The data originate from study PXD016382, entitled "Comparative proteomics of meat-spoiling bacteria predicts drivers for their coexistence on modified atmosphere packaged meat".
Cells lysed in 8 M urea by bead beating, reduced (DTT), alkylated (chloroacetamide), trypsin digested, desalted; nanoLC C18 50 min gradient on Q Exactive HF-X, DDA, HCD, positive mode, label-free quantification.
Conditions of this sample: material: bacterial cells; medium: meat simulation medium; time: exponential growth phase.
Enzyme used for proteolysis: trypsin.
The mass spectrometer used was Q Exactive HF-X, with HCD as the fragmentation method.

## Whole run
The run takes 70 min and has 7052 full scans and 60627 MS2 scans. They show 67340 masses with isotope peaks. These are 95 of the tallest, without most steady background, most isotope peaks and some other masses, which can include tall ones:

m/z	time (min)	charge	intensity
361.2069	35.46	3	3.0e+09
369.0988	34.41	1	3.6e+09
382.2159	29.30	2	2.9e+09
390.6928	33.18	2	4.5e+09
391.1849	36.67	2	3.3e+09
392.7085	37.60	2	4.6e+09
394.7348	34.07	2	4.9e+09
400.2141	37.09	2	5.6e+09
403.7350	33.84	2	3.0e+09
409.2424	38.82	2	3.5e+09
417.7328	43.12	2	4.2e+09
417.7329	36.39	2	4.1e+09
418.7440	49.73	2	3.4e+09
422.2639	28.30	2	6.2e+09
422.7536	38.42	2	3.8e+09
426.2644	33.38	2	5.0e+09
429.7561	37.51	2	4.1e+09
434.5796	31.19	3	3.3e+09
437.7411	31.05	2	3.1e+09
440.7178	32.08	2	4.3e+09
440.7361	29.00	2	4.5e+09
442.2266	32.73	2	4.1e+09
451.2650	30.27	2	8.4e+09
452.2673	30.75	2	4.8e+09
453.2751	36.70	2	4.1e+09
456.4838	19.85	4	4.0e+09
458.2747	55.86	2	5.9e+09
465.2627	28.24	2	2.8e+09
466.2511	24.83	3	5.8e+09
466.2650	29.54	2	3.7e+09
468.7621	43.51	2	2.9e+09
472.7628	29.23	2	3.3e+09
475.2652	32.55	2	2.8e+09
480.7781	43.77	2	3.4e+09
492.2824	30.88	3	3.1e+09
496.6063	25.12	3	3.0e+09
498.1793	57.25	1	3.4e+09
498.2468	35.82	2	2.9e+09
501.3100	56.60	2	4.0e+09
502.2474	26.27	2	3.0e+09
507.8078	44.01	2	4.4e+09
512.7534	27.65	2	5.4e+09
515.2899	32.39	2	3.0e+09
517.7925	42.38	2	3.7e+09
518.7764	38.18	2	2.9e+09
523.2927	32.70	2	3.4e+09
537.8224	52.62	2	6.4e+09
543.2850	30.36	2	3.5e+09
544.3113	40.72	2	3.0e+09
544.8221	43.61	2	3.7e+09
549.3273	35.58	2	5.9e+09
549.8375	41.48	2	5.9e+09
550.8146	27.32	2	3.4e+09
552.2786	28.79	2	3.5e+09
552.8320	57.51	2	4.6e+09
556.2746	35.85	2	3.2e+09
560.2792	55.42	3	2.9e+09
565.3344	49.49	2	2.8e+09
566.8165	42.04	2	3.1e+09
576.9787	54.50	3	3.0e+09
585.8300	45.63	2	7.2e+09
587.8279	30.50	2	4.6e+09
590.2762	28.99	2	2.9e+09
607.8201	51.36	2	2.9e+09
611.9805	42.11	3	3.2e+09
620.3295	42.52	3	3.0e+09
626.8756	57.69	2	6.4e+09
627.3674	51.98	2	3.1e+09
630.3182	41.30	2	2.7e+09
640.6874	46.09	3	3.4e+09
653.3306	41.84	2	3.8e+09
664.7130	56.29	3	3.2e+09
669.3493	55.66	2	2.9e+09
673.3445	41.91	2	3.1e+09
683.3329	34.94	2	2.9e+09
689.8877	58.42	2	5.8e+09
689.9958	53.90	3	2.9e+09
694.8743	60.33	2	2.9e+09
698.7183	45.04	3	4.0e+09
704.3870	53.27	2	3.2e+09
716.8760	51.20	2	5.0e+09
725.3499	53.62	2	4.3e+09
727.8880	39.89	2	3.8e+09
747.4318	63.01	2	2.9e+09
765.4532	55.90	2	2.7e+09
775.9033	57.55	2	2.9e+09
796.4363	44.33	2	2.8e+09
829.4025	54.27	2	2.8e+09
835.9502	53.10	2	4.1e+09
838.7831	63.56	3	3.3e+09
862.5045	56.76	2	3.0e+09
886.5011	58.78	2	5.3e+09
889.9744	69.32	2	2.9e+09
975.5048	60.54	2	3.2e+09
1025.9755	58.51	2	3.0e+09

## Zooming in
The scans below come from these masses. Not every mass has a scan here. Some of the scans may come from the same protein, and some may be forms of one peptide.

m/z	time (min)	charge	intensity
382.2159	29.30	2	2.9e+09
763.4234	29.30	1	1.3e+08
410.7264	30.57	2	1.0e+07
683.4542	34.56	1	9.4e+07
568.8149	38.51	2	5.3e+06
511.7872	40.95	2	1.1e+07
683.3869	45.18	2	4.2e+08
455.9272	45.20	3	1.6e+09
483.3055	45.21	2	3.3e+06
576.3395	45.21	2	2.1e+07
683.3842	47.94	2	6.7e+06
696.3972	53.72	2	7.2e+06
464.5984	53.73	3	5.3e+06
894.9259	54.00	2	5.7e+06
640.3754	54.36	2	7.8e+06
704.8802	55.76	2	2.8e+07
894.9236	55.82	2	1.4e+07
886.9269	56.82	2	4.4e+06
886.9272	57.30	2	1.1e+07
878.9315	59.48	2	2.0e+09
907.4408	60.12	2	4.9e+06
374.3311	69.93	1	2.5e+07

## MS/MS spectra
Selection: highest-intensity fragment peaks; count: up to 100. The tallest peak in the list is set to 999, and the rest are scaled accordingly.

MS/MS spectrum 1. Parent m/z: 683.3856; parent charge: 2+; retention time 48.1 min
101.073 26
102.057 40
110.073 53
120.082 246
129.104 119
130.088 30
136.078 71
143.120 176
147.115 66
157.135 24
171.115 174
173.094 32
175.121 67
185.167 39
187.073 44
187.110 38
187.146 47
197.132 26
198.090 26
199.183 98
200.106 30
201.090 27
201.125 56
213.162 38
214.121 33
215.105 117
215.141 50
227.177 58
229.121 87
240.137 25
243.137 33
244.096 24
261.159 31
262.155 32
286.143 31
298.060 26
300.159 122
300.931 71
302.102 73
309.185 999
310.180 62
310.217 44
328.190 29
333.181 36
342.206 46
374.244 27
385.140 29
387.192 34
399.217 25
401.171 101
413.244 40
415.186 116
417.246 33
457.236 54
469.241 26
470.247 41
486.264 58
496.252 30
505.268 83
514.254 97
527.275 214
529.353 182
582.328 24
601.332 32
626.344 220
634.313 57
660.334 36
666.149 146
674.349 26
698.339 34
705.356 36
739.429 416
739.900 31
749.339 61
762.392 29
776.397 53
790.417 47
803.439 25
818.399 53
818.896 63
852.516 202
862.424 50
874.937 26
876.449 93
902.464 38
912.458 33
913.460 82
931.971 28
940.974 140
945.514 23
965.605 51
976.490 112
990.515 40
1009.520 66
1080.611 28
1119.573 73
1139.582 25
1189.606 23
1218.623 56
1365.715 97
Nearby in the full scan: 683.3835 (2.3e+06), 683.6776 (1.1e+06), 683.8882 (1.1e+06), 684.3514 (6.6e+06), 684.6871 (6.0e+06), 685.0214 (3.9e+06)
Fragment assignments: y1 = 175.121; y2 = 262.155; y3 = 399.217; y4 = 470.247; y5 = 527.275; y6 = 626.344; y7 = 739.429; y8 = 852.516; y9 = 965.605; b2 = 215.105; b3 = 286.143; b4 = 401.171; b5 = 514.254; b5-H2O = 496.252; a2 = 187.110; a5 = 486.264; DAD internal = 302.102; DLI internal = 342.206; ADLI internal = 413.244; DADL internal = 415.186; immonium H = 110.073
Sequences that fit:
1. VDADLIIVGAHSR: 0.99
From: Universal stress protein (KII88_02710, A0AB35FY81)
Looks chimeric with: VAEGDTIFVEKLDATEGEK (3+, m/z 684.35): y1 = 147.115; b2 = 171.115; b3 = 300.159; y3 = 333.181; y6 = 634.313; y7 = 749.339; y8 = 862.424; y9 = 990.515

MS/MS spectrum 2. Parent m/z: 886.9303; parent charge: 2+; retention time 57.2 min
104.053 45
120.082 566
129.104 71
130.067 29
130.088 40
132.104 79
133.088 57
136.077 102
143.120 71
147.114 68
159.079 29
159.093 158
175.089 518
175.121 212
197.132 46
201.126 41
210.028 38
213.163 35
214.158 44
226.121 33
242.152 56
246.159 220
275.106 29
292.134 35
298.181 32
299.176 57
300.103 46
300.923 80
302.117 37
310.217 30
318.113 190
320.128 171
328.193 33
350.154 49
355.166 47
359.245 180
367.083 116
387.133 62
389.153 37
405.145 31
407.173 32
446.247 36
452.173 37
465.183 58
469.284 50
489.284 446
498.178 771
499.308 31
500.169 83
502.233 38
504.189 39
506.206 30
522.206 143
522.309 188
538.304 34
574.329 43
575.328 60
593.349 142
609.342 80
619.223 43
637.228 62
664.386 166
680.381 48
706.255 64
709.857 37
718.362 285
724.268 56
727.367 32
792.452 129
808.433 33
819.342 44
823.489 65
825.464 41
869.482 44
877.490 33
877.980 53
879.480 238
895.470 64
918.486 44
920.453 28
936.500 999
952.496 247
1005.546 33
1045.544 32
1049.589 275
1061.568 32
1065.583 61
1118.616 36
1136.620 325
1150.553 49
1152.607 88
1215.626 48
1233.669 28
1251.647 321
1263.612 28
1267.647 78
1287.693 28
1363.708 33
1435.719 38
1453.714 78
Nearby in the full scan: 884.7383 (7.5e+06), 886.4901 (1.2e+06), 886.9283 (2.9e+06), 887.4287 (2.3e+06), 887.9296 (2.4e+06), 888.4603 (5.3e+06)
Fragment assignments: y1 = 175.121; y2 = 246.159; y3 = 359.245; y4 = 522.309; y5 = 593.349; y6 = 664.386; y7 = 792.452; y8 = 879.480; y9 = 936.500; y10 = 1049.589; y11 = 1136.620; y12 = 1251.647; y13 = 1453.714; y13^2 = 727.367; b3 = 320.128; b4 = 522.206; b5 = 637.228; b6 = 724.268; y9-H2O = 918.486; y11-H2O = 1118.616; y13-H2O = 1435.719; y13-H2O^2 = 718.362; b3-H2O = 302.117; b5-H2O = 619.223; b6-H2O = 706.255; b7-H2O = 819.342; a3 = 292.134; SL internal = 201.126; W[Oxidation]D internal = 318.113; FW[Oxidation] internal = 350.154; W[Oxidation]DS-H2O internal = 387.133; W[Oxidation]DS internal = 405.145; FW[Oxidation]D internal = 465.183; immonium F = 120.082; immonium Y = 136.077; immonium W = 159.093
Sequences that fit:
1. DGFW[Oxidation]DSLGSQAAYIAR: 0.75
2. something unlisted: 0.25
From: Universal stress protein (KII88_02710, A0AB35FY81), if the peptide is right

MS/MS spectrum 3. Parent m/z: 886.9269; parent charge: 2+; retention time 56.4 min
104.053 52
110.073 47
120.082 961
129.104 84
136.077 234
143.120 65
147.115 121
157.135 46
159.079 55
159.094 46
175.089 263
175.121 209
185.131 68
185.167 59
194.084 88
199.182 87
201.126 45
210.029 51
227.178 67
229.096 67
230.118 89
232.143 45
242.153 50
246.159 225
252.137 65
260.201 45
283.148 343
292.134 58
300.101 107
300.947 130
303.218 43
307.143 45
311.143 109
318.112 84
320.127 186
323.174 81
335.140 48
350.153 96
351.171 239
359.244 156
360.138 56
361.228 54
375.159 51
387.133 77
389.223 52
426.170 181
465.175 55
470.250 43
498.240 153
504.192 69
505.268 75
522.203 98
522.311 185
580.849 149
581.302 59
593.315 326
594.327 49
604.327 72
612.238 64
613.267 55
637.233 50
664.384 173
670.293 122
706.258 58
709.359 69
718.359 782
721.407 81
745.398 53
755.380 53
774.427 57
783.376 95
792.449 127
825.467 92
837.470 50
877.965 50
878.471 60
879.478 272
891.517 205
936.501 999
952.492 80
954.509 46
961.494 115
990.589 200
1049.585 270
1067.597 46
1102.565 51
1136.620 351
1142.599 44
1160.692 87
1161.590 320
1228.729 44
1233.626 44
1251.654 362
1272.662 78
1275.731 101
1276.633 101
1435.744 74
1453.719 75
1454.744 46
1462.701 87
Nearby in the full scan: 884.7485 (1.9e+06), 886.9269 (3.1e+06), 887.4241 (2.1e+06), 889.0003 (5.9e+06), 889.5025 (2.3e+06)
Fragment assignments: y1 = 175.121; y2 = 246.159; y3 = 359.244; y4 = 522.311; y6 = 664.384; y7 = 792.449; y8 = 879.478; y9 = 936.501; y10 = 1049.585; y11 = 1136.620; y12 = 1251.654; y13 = 1453.719; b3 = 320.127; b4 = 522.203; b5 = 637.233; y12-H2O = 1233.626; y13-H2O^2 = 718.359; b4-H2O = 504.192; b6-H2O = 706.258; a3 = 292.134; IA-CO internal = 157.135; IA internal = 185.131; SL internal = 201.126; W[Oxidation]D internal = 318.112; FW[Oxidation] internal = 350.153; immonium F = 120.082; immonium Y = 136.077; immonium W = 159.094
Sequences that fit:
1. DGFW[Oxidation]DSLGSQAAYIAR: 0.90
From: Universal stress protein (KII88_02710, A0AB35FY81)

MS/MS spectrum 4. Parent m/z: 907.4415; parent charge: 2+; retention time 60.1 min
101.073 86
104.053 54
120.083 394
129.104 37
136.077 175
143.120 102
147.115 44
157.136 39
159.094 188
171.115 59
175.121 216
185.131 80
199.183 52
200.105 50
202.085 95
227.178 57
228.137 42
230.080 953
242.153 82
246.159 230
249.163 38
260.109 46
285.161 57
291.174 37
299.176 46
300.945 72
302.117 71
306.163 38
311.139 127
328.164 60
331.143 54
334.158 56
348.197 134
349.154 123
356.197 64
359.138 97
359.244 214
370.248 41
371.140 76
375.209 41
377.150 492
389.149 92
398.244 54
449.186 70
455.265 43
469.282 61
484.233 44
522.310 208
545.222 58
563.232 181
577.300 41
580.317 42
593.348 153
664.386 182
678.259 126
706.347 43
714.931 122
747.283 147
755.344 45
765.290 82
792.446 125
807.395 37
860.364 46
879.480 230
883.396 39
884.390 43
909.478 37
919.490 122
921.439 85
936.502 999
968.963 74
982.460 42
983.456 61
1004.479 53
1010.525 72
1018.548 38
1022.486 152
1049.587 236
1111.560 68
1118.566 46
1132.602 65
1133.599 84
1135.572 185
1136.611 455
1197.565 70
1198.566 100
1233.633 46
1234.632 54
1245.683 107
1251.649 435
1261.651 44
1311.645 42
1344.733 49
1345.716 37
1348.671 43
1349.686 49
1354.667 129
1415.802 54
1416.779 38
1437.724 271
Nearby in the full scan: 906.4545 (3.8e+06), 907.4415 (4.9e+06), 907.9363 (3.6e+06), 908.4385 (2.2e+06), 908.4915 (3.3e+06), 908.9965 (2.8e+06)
Against scan 3, the neutral mass is about 41.03 Da heavier. The peaks in common include that scan's y4, y6, y7, y8, y9, y10, y11 and y12. Moved by the same mass: scan 3's b4 to 563.232, b5 to 678.259.
Fragment assignments: y1 = 175.121; y2 = 246.159; y3 = 359.244; y4 = 522.310; y5 = 593.348; y6 = 664.386; y7 = 792.446; y8 = 879.480; y9 = 936.502; y10 = 1049.587; y11 = 1136.611; y12 = 1251.649; y13 = 1437.724; b2 = 230.080; b3 = 377.150; b4 = 563.232; b5 = 678.259; b6 = 765.290; y12-H2O = 1233.633; y12-NH3 = 1234.632; b3-H2O = 359.138; b4-H2O = 545.222; b6-H2O = 747.283; b7-H2O = 860.364; a2 = 202.085; a3 = 349.154; LG-CO internal = 143.120; IA-CO internal = 157.136; LG internal = 171.115; IA internal = 185.131; QA internal = 200.105; WD internal = 302.117; FW-CO internal = 306.163; FW internal = 334.158; AYI internal = 348.197; WDS-H2O internal = 371.140; WDS internal = 389.149; FWD internal = 449.186; immonium Q = 101.073; immonium F = 120.083; immonium Y = 136.077; immonium W = 159.094
Sequences that fit:
1. [Carbamidomethyl]-DGFWDSLGSQAAYIAR: 0.70
2. something unlisted: 0.30
From: Universal stress protein (KII88_02710, A0AB35FY81), if the peptide is right

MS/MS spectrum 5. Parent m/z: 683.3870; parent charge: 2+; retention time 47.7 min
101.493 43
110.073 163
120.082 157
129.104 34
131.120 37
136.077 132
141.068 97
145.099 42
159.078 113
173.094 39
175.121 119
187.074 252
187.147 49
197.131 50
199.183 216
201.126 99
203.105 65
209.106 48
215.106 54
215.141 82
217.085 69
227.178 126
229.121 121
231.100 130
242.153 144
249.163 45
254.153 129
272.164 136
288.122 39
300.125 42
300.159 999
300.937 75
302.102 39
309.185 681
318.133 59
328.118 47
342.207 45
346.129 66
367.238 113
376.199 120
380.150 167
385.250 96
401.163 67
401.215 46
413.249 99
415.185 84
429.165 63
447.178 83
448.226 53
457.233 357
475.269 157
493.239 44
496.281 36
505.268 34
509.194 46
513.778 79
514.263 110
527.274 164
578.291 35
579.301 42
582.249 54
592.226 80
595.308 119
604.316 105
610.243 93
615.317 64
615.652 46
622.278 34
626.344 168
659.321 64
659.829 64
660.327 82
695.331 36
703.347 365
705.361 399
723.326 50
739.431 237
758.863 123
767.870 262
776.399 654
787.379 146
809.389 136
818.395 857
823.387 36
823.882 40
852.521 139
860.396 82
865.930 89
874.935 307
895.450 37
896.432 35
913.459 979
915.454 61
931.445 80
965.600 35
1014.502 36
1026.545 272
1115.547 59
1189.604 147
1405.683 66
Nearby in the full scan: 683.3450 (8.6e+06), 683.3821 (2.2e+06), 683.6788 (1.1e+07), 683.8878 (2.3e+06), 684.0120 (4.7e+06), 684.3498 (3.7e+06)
Same precursor as scan 1 and at about the same time. The peaks in common include scan 1's b2, y1, y5, y6, y7, y8 and y9.
Fragment assignments: y1 = 175.121; y5 = 527.274; y6 = 626.344; y7 = 739.431; y8 = 852.521; y9 = 965.600; b2 = 215.106; immonium H = 110.073
Sequences that fit:
1. VDADLIIVGAHSR: 0.90
From: Universal stress protein (KII88_02710, A0AB35FY81)

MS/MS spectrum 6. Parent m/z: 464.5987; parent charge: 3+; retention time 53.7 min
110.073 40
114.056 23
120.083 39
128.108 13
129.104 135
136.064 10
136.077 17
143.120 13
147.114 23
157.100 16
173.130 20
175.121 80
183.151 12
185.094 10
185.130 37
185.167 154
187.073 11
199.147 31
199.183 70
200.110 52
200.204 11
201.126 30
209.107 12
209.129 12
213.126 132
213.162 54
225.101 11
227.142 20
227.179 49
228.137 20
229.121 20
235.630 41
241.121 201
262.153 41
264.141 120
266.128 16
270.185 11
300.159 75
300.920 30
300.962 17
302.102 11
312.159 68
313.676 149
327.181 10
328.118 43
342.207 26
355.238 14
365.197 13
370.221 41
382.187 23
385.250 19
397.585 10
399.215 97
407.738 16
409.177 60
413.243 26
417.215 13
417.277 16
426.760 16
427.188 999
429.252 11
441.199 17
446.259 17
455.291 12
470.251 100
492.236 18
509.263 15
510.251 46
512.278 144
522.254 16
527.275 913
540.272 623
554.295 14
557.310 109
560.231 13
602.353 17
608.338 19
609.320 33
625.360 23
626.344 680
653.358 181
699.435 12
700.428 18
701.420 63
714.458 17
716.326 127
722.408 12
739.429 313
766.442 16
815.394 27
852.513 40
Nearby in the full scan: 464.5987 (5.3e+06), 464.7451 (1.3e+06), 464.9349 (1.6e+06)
Compared with scan 5, this peptide measures about 26.01 Da heavier. Recurring here: scan 5's y1, y5, y6, y7 and y8. Moved by the same mass: that scan's b2 to 241.121.
Fragment assignments: y1 = 175.121; y2 = 262.153; y3 = 399.215; y3^2 = 200.110; y4 = 470.251; y4^2 = 235.630; y5 = 527.275; y5^2 = 264.141; y6 = 626.344; y6^2 = 313.676; y7 = 739.429; y7^2 = 370.221; y8 = 852.513; y8^2 = 426.760; b2 = 241.121; b3 = 312.159; b4 = 427.188; b5 = 540.272; b6 = 653.358; b7 = 766.442; y3-NH3 = 382.187; y5-H2O = 509.263; y5-NH3 = 510.251; y6-H2O = 608.338; y6-NH3 = 609.320; y7-NH3 = 722.408; b4-H2O = 409.177; a2 = 213.126; a5 = 512.278; a6 = 625.360; VG-CO internal = 129.104; VG internal = 157.100; IV-CO internal = 185.167; DA internal = 187.073; LI-CO internal = 199.183; DL-CO internal = 201.126; AH internal = 209.107; IV internal = 213.162; HS internal = 225.101; LI internal = 227.179; VGA internal = 228.137; DL internal = 229.121; GAH internal = 266.128; IVG internal = 270.185; ADL internal = 300.159; DAD internal = 302.102; DLI internal = 342.207; VGAH internal = 365.197; ADLI internal = 413.243; DLII internal = 455.291; immonium H = 110.073
Sequences that fit:
1. [Delta:H(2)C(2)]-VDADLIIVGAHSR: 0.90
From: Universal stress protein (KII88_02710, A0AB35FY81)

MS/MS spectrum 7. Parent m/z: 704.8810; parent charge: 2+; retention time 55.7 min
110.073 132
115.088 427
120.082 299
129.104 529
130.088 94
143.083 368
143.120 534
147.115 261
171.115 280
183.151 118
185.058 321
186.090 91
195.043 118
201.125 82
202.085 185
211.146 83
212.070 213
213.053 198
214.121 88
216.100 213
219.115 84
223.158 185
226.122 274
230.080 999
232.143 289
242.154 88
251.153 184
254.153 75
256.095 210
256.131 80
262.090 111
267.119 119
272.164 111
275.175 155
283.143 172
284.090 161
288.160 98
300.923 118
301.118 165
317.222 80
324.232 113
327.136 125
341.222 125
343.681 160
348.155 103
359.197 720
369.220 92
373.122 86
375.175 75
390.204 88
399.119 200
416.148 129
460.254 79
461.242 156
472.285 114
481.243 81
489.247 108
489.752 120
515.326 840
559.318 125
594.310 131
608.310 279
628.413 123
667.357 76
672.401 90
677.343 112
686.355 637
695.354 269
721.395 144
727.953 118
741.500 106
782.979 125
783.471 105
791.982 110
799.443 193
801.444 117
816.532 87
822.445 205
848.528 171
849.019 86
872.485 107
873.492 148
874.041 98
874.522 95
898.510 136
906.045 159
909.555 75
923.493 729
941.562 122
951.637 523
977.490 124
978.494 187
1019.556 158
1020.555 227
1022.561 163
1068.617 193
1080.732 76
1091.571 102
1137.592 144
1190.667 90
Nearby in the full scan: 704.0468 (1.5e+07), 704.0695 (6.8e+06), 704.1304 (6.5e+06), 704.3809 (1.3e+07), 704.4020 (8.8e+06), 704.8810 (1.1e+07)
Fragment assignments: y1 = 147.115; y3 = 275.175; y4 = 390.204; y5 = 461.242; y6 = 608.310; y7 = 721.395; y8 = 822.445; y9 = 923.493; y10 = 1022.561; y11 = 1137.592; b2 = 171.115; b3 = 272.164; b8 = 801.444; b10 = 1019.556; y1-H2O = 129.104; y1-NH3 = 130.088; y2-NH3 = 201.125; y13-H2O^2 = 667.357; b3-H2O = 254.153; a2 = 143.120; immonium F = 120.082
Sequences that fit:
1. GITN[Deamidated]VTTIFADGAK: 0.99
From: Universal stress protein (KII88_02710, A0AB35FY81)

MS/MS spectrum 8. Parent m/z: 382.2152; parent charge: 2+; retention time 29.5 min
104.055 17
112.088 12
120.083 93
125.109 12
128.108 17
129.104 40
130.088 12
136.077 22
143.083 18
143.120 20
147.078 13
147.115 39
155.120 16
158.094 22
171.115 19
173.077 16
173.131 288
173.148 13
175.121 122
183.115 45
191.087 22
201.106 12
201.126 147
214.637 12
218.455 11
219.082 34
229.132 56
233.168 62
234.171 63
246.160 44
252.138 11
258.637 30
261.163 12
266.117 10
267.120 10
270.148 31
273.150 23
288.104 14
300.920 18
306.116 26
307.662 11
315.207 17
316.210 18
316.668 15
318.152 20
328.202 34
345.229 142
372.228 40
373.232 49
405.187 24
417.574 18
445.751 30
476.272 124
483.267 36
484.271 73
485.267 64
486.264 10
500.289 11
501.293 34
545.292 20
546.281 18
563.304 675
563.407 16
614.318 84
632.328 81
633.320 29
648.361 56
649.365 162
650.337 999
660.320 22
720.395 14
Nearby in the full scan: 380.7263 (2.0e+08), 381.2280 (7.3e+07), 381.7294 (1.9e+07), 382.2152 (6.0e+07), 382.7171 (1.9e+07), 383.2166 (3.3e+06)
Fragment assignments: y1 = 175.121; y2 = 246.160; y3 = 345.229; y4 = 476.272; y5 = 563.304; y6 = 650.337; b2 = 201.126; y1-NH3 = 158.094; y2-NH3 = 229.132; y3-NH3 = 328.202; y5-H2O = 545.292; y5-NH3 = 546.281; y5-H2O^2 = 273.150; y6-H2O = 632.328; y6-H2O^2 = 316.668; b2-H2O = 183.115; b3-H2O = 270.148; a2 = 173.131; VA-CO internal = 143.120; VA internal = 171.115; SM-CO internal = 191.087; SM internal = 219.082; SSM-H2O internal = 288.104; SSM internal = 306.116; SMV internal = 318.152; SSMV internal = 405.187; immonium M = 104.055; immonium R-NH3 = 112.088
Sequences that fit:
1. ISSMVAR: 0.99
From: Universal stress protein (KII88_02710, A0AB35FY81)

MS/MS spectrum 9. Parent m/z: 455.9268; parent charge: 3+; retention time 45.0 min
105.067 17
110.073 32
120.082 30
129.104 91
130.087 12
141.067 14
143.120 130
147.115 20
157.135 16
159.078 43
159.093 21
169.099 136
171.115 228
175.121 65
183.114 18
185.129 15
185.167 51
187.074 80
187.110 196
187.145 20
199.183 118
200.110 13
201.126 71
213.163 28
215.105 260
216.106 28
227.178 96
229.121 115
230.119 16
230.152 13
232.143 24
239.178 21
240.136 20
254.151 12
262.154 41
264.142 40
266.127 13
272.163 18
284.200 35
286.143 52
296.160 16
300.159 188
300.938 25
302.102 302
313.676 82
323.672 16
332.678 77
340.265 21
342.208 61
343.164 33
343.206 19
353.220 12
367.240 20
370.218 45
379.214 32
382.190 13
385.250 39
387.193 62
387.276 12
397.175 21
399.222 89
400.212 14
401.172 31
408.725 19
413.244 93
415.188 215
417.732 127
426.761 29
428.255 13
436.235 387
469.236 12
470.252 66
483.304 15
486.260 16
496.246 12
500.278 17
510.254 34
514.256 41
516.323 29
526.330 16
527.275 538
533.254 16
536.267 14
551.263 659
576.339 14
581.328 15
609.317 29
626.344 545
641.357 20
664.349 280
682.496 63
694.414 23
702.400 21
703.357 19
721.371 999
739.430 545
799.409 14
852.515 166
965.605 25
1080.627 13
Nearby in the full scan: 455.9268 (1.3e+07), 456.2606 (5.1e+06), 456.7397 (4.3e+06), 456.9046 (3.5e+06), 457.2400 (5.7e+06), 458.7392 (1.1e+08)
Same neutral mass as scan 5, at another charge, but 3 min earlier. Shared peaks include scan 5's b2, y1, y5, y6, y7, y8 and y9.
Fragment assignments: y1 = 175.121; y2 = 262.154; y3^2 = 200.110; y4 = 470.252; y5 = 527.275; y5^2 = 264.142; y6 = 626.344; y6^2 = 313.676; y7 = 739.430; y7^2 = 370.218; y8 = 852.515; y8^2 = 426.761; y9 = 965.605; y9^2 = 483.304; y10 = 1080.627; y11^2 = 576.339; b2 = 215.105; b3 = 286.143; b4 = 401.172; b5 = 514.256; y3-NH3 = 382.190; y6-NH3 = 609.317; b5-H2O = 496.246; a2 = 187.110; a5 = 486.260; GAH internal = 266.127; ADL internal = 300.159; DAD internal = 302.102; LII internal = 340.265; DLI internal = 342.208; ADLI internal = 413.244; DADL internal = 415.188; immonium H = 110.073; b2 iso1 = 216.106
Sequences that fit:
1. VDADLIIVGAHSR: 0.99
From: Universal stress protein (KII88_02710, A0AB35FY81)
Looks chimeric with: AQHQAMWEVLR (3+, m/z 456.91): y3 = 387.276; y4 = 516.323; b5 = 536.267; y5 = 702.400

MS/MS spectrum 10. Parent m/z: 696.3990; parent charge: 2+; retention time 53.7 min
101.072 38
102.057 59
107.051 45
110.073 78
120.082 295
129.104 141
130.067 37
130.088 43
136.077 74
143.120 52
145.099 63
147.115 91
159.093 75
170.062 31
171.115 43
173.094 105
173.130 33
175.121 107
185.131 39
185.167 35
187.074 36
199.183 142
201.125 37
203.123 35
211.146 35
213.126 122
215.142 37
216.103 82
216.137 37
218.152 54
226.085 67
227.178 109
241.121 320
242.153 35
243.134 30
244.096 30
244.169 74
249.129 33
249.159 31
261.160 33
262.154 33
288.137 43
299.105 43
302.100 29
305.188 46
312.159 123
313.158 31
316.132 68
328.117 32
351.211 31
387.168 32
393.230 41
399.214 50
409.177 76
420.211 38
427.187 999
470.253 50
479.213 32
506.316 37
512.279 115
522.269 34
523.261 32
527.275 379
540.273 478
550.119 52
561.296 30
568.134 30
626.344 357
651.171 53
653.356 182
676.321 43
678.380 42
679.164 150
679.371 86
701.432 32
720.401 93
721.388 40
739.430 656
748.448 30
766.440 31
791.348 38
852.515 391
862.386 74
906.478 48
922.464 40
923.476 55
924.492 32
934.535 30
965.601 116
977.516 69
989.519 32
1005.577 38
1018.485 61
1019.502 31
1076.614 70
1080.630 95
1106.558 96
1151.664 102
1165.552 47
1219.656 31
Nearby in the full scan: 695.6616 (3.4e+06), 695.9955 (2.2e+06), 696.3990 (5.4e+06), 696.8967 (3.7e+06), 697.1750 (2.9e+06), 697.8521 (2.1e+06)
Same neutral mass as scan 6, at another charge and at about the same time. The peaks in common include scan 6's y1, y2, y3, y4, y5, y6, y7 and y8.
Fragment assignments: y1 = 175.121; y2 = 262.154; y3 = 399.214; y4 = 470.253; y5 = 527.275; y6 = 626.344; y7 = 739.430; y8 = 852.515; y9 = 965.601; y10 = 1080.630; y11 = 1151.664; b2 = 241.121; b3 = 312.159; b4 = 427.187; b5 = 540.273; b6 = 653.356; b7 = 766.440; b4-H2O = 409.177; a2 = 213.126; a5 = 512.279; DA internal = 187.074; LI-CO internal = 199.183; LI internal = 227.178; DAD internal = 302.100; immonium H = 110.073
Sequences that fit:
1. [Delta:H(2)C(2)]-VDADLIIVGAHSR: 0.90
From: Universal stress protein (KII88_02710, A0AB35FY81)

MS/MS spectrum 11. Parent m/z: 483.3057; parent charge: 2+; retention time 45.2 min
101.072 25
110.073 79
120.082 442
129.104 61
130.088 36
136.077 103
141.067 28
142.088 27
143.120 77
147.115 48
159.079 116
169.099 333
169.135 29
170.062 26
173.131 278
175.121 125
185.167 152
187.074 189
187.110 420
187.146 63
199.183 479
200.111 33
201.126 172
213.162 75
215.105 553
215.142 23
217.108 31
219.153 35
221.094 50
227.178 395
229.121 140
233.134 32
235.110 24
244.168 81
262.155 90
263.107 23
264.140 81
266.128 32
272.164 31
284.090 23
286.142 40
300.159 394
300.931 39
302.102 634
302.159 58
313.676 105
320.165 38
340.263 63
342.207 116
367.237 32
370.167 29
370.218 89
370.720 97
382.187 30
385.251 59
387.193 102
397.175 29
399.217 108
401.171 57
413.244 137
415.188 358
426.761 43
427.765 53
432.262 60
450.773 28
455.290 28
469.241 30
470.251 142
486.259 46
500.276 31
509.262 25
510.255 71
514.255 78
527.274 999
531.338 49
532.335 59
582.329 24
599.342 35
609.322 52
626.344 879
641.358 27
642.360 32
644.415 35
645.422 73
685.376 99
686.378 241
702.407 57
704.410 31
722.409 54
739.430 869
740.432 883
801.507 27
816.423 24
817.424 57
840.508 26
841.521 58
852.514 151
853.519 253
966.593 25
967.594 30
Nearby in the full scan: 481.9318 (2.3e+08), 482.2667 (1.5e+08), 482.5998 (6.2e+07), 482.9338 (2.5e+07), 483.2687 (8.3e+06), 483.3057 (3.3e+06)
Against scan 1, this peptide measures about 400.16 Da lighter. Recurring here: that scan's y1, y2, y3, y4, y5, y6, y7 and y8.
Fragment assignments: y1 = 175.121; y2 = 262.155; y3 = 399.217; y4 = 470.251; y5 = 527.274; y5^2 = 264.140; y6 = 626.344; y6^2 = 313.676; y7 = 739.430; y7^2 = 370.218; y8 = 852.514; y8^2 = 426.761; b2 = 227.178; b3 = 340.263; y3-NH3 = 382.187; y5-H2O = 509.262; y6-NH3 = 609.322; y7-NH3 = 722.409; a2 = 199.183; GAH internal = 266.128; immonium H = 110.073
Sequences that fit:
1. LIIVGAHSR: 0.99
From: Universal stress protein (KII88_02710, A0AB35FY81)

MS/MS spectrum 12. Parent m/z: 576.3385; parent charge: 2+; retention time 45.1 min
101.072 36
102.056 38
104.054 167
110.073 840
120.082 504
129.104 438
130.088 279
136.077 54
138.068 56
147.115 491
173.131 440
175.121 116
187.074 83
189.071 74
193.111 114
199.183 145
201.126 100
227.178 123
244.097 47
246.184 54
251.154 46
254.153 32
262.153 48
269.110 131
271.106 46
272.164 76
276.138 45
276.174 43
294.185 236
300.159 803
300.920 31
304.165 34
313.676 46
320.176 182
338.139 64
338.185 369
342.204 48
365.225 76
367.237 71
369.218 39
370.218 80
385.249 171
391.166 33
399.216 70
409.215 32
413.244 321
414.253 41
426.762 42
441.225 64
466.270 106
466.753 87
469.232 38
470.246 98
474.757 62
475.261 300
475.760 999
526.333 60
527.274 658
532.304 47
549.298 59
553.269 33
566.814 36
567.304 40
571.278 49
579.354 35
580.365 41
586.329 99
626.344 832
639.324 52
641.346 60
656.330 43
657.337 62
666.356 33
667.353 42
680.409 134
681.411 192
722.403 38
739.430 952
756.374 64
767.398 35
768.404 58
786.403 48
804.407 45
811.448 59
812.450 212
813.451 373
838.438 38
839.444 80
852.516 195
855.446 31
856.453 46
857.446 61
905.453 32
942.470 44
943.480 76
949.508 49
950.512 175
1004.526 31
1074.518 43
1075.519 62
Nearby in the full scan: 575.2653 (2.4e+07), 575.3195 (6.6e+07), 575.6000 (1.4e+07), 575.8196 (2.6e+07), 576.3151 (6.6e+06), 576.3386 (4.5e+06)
Relative to scan 11, this peptide measures about 186.07 Da heavier. The two peak together, so the shorter may have broken off the longer in the ion source. Shared peaks include scan 11's y3, y5, y6, y6^2, y7, y7^2, y8 and y8^2. Moved by the same mass: scan 11's b2 to 413.244 (b4 here), b3 to 526.333 (b5 here).
Fragment assignments: y1 = 175.121; y2 = 262.153; y3 = 399.216; y5 = 527.274; y6 = 626.344; y6^2 = 313.676; y7 = 739.430; y7^2 = 370.218; y8 = 852.516; y8^2 = 426.762; b2 = 187.074; b3 = 300.159; b4 = 413.244; b5 = 526.333; y7-NH3 = 722.403; y10-NH3^2 = 532.304; a3 = 272.164; a4 = 385.249; DLI internal = 342.204; immonium H = 110.073
Sequences that fit:
1. ADLIIVGAHSR: 0.99
From: Universal stress protein (KII88_02710, A0AB35FY81)

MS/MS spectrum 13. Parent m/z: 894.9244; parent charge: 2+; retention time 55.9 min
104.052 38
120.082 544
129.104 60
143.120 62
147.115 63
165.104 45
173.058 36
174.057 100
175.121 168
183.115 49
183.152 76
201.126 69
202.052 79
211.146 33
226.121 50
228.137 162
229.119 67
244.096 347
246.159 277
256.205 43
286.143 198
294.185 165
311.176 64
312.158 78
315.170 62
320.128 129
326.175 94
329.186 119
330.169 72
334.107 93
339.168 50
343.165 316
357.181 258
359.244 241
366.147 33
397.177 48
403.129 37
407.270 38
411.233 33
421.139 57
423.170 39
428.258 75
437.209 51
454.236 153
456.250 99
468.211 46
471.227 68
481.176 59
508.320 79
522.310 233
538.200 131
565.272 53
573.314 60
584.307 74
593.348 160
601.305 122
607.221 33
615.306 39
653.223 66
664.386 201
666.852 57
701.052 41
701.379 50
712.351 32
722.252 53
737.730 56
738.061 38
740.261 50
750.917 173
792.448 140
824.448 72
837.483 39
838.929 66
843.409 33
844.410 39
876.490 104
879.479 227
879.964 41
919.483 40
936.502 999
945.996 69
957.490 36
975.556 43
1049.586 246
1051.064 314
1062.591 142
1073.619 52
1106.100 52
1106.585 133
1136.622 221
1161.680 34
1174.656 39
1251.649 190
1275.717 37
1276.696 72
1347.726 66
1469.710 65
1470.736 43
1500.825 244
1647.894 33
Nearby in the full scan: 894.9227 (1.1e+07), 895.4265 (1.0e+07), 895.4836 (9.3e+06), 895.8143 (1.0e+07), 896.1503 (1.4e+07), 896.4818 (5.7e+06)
Relative to scan 3, the neutral mass is about 15.99 Da heavier. Shared peaks include scan 3's y4, y6, y7, y8, y9, y10, y11 and y12. Shifted by that mass: that scan's b4 to 538.200, b5 to 653.223, y13 to 1469.710.
Fragment assignments: y1 = 175.121; y2 = 246.159; y3 = 359.244; y4 = 522.310; y5 = 593.348; y6 = 664.386; y7 = 792.448; y8 = 879.479; y9 = 936.502; y10 = 1049.586; y11 = 1136.622; y12 = 1251.649; y13 = 1469.710; b2 = 173.058; b3 = 320.128; b4 = 538.200; b5 = 653.223; b6 = 740.261; y9-NH3 = 919.483; b6-H2O = 722.252; SL-H2O internal = 183.115; SL internal = 201.126; W[Dioxidation]D internal = 334.107; FW[Dioxidation] internal = 366.147; W[Dioxidation]DS-H2O internal = 403.129; W[Dioxidation]DS internal = 421.139; GFW[Dioxidation] internal = 423.170; FW[Dioxidation]D internal = 481.176; immonium F = 120.082
Sequences that fit:
1. DGFW[Dioxidation]DSLGSQAAYIAR: 0.90
From: Universal stress protein (KII88_02710, A0AB35FY81)

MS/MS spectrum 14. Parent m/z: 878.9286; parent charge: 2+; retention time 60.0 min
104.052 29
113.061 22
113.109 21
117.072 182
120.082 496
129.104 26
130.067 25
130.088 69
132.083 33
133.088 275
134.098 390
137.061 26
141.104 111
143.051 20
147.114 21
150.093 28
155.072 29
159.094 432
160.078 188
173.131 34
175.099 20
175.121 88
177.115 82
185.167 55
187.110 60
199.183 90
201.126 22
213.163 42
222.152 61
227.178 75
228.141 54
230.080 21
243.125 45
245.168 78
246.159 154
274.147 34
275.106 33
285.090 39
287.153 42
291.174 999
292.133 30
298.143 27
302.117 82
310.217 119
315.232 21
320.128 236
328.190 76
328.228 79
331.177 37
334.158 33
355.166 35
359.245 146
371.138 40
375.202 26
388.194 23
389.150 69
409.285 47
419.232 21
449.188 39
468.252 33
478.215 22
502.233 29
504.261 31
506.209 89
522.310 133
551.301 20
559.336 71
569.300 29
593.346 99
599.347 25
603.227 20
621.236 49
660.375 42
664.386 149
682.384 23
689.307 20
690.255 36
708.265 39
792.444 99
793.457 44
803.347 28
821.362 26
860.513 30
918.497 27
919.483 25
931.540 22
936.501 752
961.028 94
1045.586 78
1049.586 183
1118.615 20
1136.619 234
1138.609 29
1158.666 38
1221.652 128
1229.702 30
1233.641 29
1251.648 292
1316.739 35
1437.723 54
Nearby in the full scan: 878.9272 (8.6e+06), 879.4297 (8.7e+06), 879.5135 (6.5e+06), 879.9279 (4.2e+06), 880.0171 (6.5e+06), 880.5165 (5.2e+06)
Relative to scan 3, the neutral mass is about 16.00 Da lighter. The peaks in common include scan 3's y3, y4, y6, y7, y9, y10, y11 and y12. Moved by the same mass: that scan's b4 to 506.209, b5 to 621.236, y13 to 1437.723.
Fragment assignments: y1 = 175.121; y2 = 246.159; y3 = 359.245; y4 = 522.310; y5 = 593.346; y6 = 664.386; y7 = 792.444; y9 = 936.501; y10 = 1049.586; y11 = 1136.619; y12 = 1251.648; y13 = 1437.723; b3 = 320.128; b4 = 506.209; b5 = 621.236; b6 = 708.265; b7 = 821.362; y9-H2O = 918.497; y11-H2O = 1118.615; y12-H2O = 1233.641; b3-H2O = 302.117; b5-H2O = 603.227; b6-H2O = 690.255; b7-H2O = 803.347; a3 = 292.133; a4 = 478.215; SL-CO internal = 173.131; SL internal = 201.126; FW internal = 334.158; WDS-H2O internal = 371.138; WDS internal = 389.150; AAYI internal = 419.232; FWD internal = 449.188; WDSL internal = 502.233; immonium F = 120.082; immonium W = 159.094
Sequences that fit:
1. DGFWDSLGSQAAYIAR: 0.99
From: Universal stress protein (KII88_02710, A0AB35FY81)
Looks chimeric with: IVDLSAINASLTPAMIK (2+, m/z 879.01): y1 = 147.114; b2 = 213.163; b3 = 328.190; y5 = 559.336; b6 = 599.347; y9 = 931.540; y10 = 1045.586; y11 = 1158.666; y12 = 1229.702; y13 = 1316.739

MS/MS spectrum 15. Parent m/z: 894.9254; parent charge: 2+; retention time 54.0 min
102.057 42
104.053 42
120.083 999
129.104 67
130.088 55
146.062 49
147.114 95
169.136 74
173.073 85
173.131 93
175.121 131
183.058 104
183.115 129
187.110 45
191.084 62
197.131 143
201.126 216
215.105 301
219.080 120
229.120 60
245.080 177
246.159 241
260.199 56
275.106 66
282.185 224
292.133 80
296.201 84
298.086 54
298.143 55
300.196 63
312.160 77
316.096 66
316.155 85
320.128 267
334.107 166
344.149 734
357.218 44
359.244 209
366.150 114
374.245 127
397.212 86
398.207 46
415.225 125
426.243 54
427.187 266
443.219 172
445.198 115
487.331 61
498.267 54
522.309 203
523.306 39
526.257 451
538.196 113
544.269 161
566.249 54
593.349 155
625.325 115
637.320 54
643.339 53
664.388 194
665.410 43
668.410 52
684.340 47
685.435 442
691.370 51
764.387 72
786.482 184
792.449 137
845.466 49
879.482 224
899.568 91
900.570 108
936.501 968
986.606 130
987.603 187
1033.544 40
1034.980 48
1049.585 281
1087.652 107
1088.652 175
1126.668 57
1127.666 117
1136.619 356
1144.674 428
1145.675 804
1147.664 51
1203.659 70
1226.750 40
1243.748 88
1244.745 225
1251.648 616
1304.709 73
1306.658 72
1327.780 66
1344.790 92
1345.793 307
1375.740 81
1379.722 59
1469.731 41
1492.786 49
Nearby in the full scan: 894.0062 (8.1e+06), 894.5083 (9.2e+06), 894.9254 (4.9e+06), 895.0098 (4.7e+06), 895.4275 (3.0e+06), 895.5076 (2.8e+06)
The same precursor as scan 13, but 2 min earlier. Recurring here: scan 13's y6, y7, y8, y9, y10, y11, y12 and y13.
Fragment assignments: y1 = 175.121; y2 = 246.159; y3 = 359.244; y4 = 522.309; y5 = 593.349; y6 = 664.388; y7 = 792.449; y8 = 879.482; y9 = 936.501; y10 = 1049.585; y11 = 1136.619; y12 = 1251.648; y13 = 1469.731; b3 = 320.128; b4 = 538.196; a3 = 292.133; DSL-H2O internal = 298.143; DSL internal = 316.155; immonium F = 120.083
Sequences that fit:
1. DGFW[Dioxidation]DSLGSQAAYIAR: 0.90
From: Universal stress protein (KII88_02710, A0AB35FY81)

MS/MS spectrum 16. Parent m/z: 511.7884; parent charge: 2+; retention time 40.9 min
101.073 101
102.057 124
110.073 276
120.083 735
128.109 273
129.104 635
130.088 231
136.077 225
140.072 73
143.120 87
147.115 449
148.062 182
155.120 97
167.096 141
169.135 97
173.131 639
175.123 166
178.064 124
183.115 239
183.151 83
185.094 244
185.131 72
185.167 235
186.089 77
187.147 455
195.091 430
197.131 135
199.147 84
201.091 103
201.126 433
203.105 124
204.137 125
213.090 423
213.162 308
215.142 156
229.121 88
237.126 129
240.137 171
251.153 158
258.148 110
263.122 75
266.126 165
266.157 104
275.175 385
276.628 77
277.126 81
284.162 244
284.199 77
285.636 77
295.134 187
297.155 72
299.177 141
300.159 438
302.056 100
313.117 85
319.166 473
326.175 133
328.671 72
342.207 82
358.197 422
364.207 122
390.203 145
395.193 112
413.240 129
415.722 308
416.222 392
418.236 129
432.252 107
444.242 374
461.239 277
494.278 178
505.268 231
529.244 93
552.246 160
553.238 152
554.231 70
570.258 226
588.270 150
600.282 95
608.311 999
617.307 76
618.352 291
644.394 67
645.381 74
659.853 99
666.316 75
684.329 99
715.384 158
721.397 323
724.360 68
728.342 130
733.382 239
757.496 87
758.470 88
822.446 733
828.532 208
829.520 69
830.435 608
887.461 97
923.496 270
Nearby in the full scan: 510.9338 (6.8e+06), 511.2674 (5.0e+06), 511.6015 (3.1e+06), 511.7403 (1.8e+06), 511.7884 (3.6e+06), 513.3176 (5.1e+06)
Against scan 7, the neutral mass is about 386.19 Da lighter. The peaks in common include that scan's y1, y3, y4, y5, y6, y7, y8 and y9.
Fragment assignments: y1 = 147.115; y3 = 275.175; y4 = 390.203; y5 = 461.239; y6 = 608.311; y7 = 721.397; y8 = 822.446; y9 = 923.496; b2 = 201.126; y1-H2O = 129.104; y1-NH3 = 130.088; y3-NH3 = 258.148; b2-H2O = 183.115; b3-H2O = 284.162; a2 = 173.131; immonium F = 120.083
Sequences that fit:
1. VTTIFADGAK: 0.99
From: Universal stress protein (KII88_02710, A0AB35FY81)

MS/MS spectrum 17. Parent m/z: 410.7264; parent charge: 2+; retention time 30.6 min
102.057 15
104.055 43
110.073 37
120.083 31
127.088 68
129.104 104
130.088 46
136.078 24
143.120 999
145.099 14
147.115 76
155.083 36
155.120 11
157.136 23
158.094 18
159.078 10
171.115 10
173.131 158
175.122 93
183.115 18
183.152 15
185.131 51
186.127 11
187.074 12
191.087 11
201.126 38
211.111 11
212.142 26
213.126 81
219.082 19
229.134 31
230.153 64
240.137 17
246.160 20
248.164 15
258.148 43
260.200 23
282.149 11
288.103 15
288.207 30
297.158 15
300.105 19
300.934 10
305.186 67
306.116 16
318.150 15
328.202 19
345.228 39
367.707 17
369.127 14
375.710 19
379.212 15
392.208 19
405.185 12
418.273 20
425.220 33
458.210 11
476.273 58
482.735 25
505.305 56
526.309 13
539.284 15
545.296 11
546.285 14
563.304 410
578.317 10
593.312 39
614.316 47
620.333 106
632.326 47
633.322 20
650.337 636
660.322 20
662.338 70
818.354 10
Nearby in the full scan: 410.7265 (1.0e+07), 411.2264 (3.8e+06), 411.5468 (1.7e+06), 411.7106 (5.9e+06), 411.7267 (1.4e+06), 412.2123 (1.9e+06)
Against scan 8, this peptide measures about 57.02 Da heavier. The peaks in common include scan 8's y1, y2, y3, y4, y5 and y6. Shifted by that mass: scan 8's b2 to 258.148.
Fragment assignments: y1 = 175.122; y2 = 246.160; y3 = 345.228; y4 = 476.273; y5 = 563.304; y6 = 650.337; b1 = 171.115; b2 = 258.148; y1-NH3 = 158.094; y2-NH3 = 229.134; y3-NH3 = 328.202; y5-H2O = 545.296; y5-NH3 = 546.285; y6-H2O = 632.326; b2-H2O = 240.137; b4-H2O = 458.210; a1 = 143.120; a2 = 230.153; SM-CO internal = 191.087; SM internal = 219.082; SSM-H2O internal = 288.103; SSM internal = 306.116; SMV internal = 318.150; SSMV internal = 405.185; immonium M = 104.055
Sequences that fit:
1. [Carbamidomethyl]-ISSMVAR: 0.80
2. something unlisted: 0.20
From: Universal stress protein (KII88_02710, A0AB35FY81), if the peptide is right

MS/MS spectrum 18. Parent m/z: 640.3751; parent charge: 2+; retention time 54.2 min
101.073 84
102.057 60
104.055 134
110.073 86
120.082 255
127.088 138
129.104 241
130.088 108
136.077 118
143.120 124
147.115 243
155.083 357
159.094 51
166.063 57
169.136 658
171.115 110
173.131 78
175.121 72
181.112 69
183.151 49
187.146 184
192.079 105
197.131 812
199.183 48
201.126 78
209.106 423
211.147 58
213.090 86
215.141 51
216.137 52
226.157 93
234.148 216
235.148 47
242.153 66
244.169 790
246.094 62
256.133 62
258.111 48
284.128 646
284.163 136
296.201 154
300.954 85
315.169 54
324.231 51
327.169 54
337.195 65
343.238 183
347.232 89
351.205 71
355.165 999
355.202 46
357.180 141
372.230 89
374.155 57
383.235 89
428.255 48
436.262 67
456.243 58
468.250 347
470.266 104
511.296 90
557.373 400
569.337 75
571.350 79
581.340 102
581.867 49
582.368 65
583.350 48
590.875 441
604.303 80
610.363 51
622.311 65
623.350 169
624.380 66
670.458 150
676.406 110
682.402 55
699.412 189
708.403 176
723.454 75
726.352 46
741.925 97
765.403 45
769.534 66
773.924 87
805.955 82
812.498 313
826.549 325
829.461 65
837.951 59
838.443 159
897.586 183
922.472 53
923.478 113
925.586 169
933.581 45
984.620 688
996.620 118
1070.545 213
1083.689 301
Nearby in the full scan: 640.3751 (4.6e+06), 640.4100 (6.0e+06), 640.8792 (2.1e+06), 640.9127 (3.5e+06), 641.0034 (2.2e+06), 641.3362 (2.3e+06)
Fragment assignments: y1 = 147.115; y2 = 244.169; y3 = 343.238; y5 = 571.350; y6 = 699.412; y7 = 812.498; y8 = 925.586; y9 = 996.620; b2 = 155.083; b3 = 284.128; b4 = 355.165; b5 = 468.250; b6 = 581.340; b8 = 838.443; y1-H2O = 129.104; y1-NH3 = 130.088; y2-H2O = 226.157; a2 = 127.088; a3 = 256.133; a4 = 327.169; GEA internal = 258.111; VVP internal = 296.201; QEV internal = 357.180; LQEV internal = 470.266; immonium Q = 101.073; immonium E = 102.057
Sequences that fit:
1. [Delta:H(2)C(2)]-AGEALLQEVVPK: 0.85
2. something unlisted: 0.15
From: Universal stress protein (KII88_02710, A0AB35FY81)

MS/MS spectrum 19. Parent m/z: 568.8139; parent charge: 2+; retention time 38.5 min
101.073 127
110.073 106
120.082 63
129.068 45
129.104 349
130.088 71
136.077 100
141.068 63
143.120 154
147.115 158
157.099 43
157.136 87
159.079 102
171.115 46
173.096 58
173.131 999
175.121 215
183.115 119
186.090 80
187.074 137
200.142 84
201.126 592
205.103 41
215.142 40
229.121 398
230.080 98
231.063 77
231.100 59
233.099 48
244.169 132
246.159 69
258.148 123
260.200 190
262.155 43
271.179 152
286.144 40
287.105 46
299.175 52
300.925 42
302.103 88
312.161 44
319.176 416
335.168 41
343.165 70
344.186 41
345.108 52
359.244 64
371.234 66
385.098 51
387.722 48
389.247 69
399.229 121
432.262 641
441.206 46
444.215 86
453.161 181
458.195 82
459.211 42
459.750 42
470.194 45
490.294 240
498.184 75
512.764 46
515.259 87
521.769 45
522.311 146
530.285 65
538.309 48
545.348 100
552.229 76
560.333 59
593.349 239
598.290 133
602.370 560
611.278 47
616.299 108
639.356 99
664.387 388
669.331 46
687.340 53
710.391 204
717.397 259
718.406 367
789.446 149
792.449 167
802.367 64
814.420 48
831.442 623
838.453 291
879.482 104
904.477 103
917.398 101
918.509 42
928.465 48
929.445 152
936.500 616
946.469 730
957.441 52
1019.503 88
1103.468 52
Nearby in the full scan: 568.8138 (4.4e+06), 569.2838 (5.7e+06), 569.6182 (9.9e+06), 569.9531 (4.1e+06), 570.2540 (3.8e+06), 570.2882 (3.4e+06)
Relative to scan 14, this peptide measures about 620.23 Da lighter. Recurring here: scan 14's y1, y2, y3, y4, y5, y6, y7 and y9. Shifted by that mass: that scan's b7 to 201.126 (b2 here).
Fragment assignments: y1 = 175.121; y2 = 246.159; y3 = 359.244; y4 = 522.311; y5 = 593.349; y6 = 664.387; y7 = 792.449; y8 = 879.482; y9 = 936.500; b2 = 201.126; b3 = 258.148; y9-H2O^2 = 459.750; b2-H2O = 183.115; b7-NH3 = 598.290; a2 = 173.131; immonium Q = 101.073; immonium Y = 136.077
Sequences that fit:
1. SLGSQAAYIAR: 0.99
From: Universal stress protein (KII88_02710, A0AB35FY81)

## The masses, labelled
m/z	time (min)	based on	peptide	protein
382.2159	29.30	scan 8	ISSMVAR	Universal stress protein (A0AB35FY81)
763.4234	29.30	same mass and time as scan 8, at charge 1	ISSMVAR	Universal stress protein (A0AB35FY81)
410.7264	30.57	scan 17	[Carbamidomethyl]-ISSMVAR (uncertain)	Universal stress protein (A0AB35FY81), if the peptide is right
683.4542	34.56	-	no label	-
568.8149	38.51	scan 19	SLGSQAAYIAR	Universal stress protein (A0AB35FY81)
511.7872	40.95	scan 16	VTTIFADGAK	Universal stress protein (A0AB35FY81)
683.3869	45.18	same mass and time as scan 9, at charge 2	VDADLIIVGAHSR	Universal stress protein (A0AB35FY81)
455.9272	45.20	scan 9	VDADLIIVGAHSR	Universal stress protein (A0AB35FY81)
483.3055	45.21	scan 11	LIIVGAHSR	Universal stress protein (A0AB35FY81)
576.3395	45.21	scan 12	ADLIIVGAHSR	Universal stress protein (A0AB35FY81)
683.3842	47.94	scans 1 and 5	VDADLIIVGAHSR	Universal stress protein (A0AB35FY81)
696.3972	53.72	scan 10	[Delta:H(2)C(2)]-VDADLIIVGAHSR	Universal stress protein (A0AB35FY81)
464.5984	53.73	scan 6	[Delta:H(2)C(2)]-VDADLIIVGAHSR	Universal stress protein (A0AB35FY81)
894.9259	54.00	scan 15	DGFW[Dioxidation]DSLGSQAAYIAR	Universal stress protein (A0AB35FY81)
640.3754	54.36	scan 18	[Delta:H(2)C(2)]-AGEALLQEVVPK	Universal stress protein (A0AB35FY81)
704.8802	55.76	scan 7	GITN[Deamidated]VTTIFADGAK	Universal stress protein (A0AB35FY81)
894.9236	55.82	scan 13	DGFW[Dioxidation]DSLGSQAAYIAR	Universal stress protein (A0AB35FY81)
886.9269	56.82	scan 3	DGFW[Oxidation]DSLGSQAAYIAR	Universal stress protein (A0AB35FY81)
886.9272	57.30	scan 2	DGFW[Oxidation]DSLGSQAAYIAR (uncertain)	Universal stress protein (A0AB35FY81), if the peptide is right
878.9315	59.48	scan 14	DGFWDSLGSQAAYIAR	Universal stress protein (A0AB35FY81)
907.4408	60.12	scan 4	[Carbamidomethyl]-DGFWDSLGSQAAYIAR (uncertain)	Universal stress protein (A0AB35FY81), if the peptide is right
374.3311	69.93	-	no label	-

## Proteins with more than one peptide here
- Scans 1, 3, 5, 6, 7, 8, 9, 10, 11, 12, 13, 14, 15, 16, 18 and 19: 9 peptides of Universal stress protein (KII88_02710, A0AB35FY81). These scans cover residues 88-142 and 146-152 of its 155 residues. Scans 2, 4 and 17 may belong here too.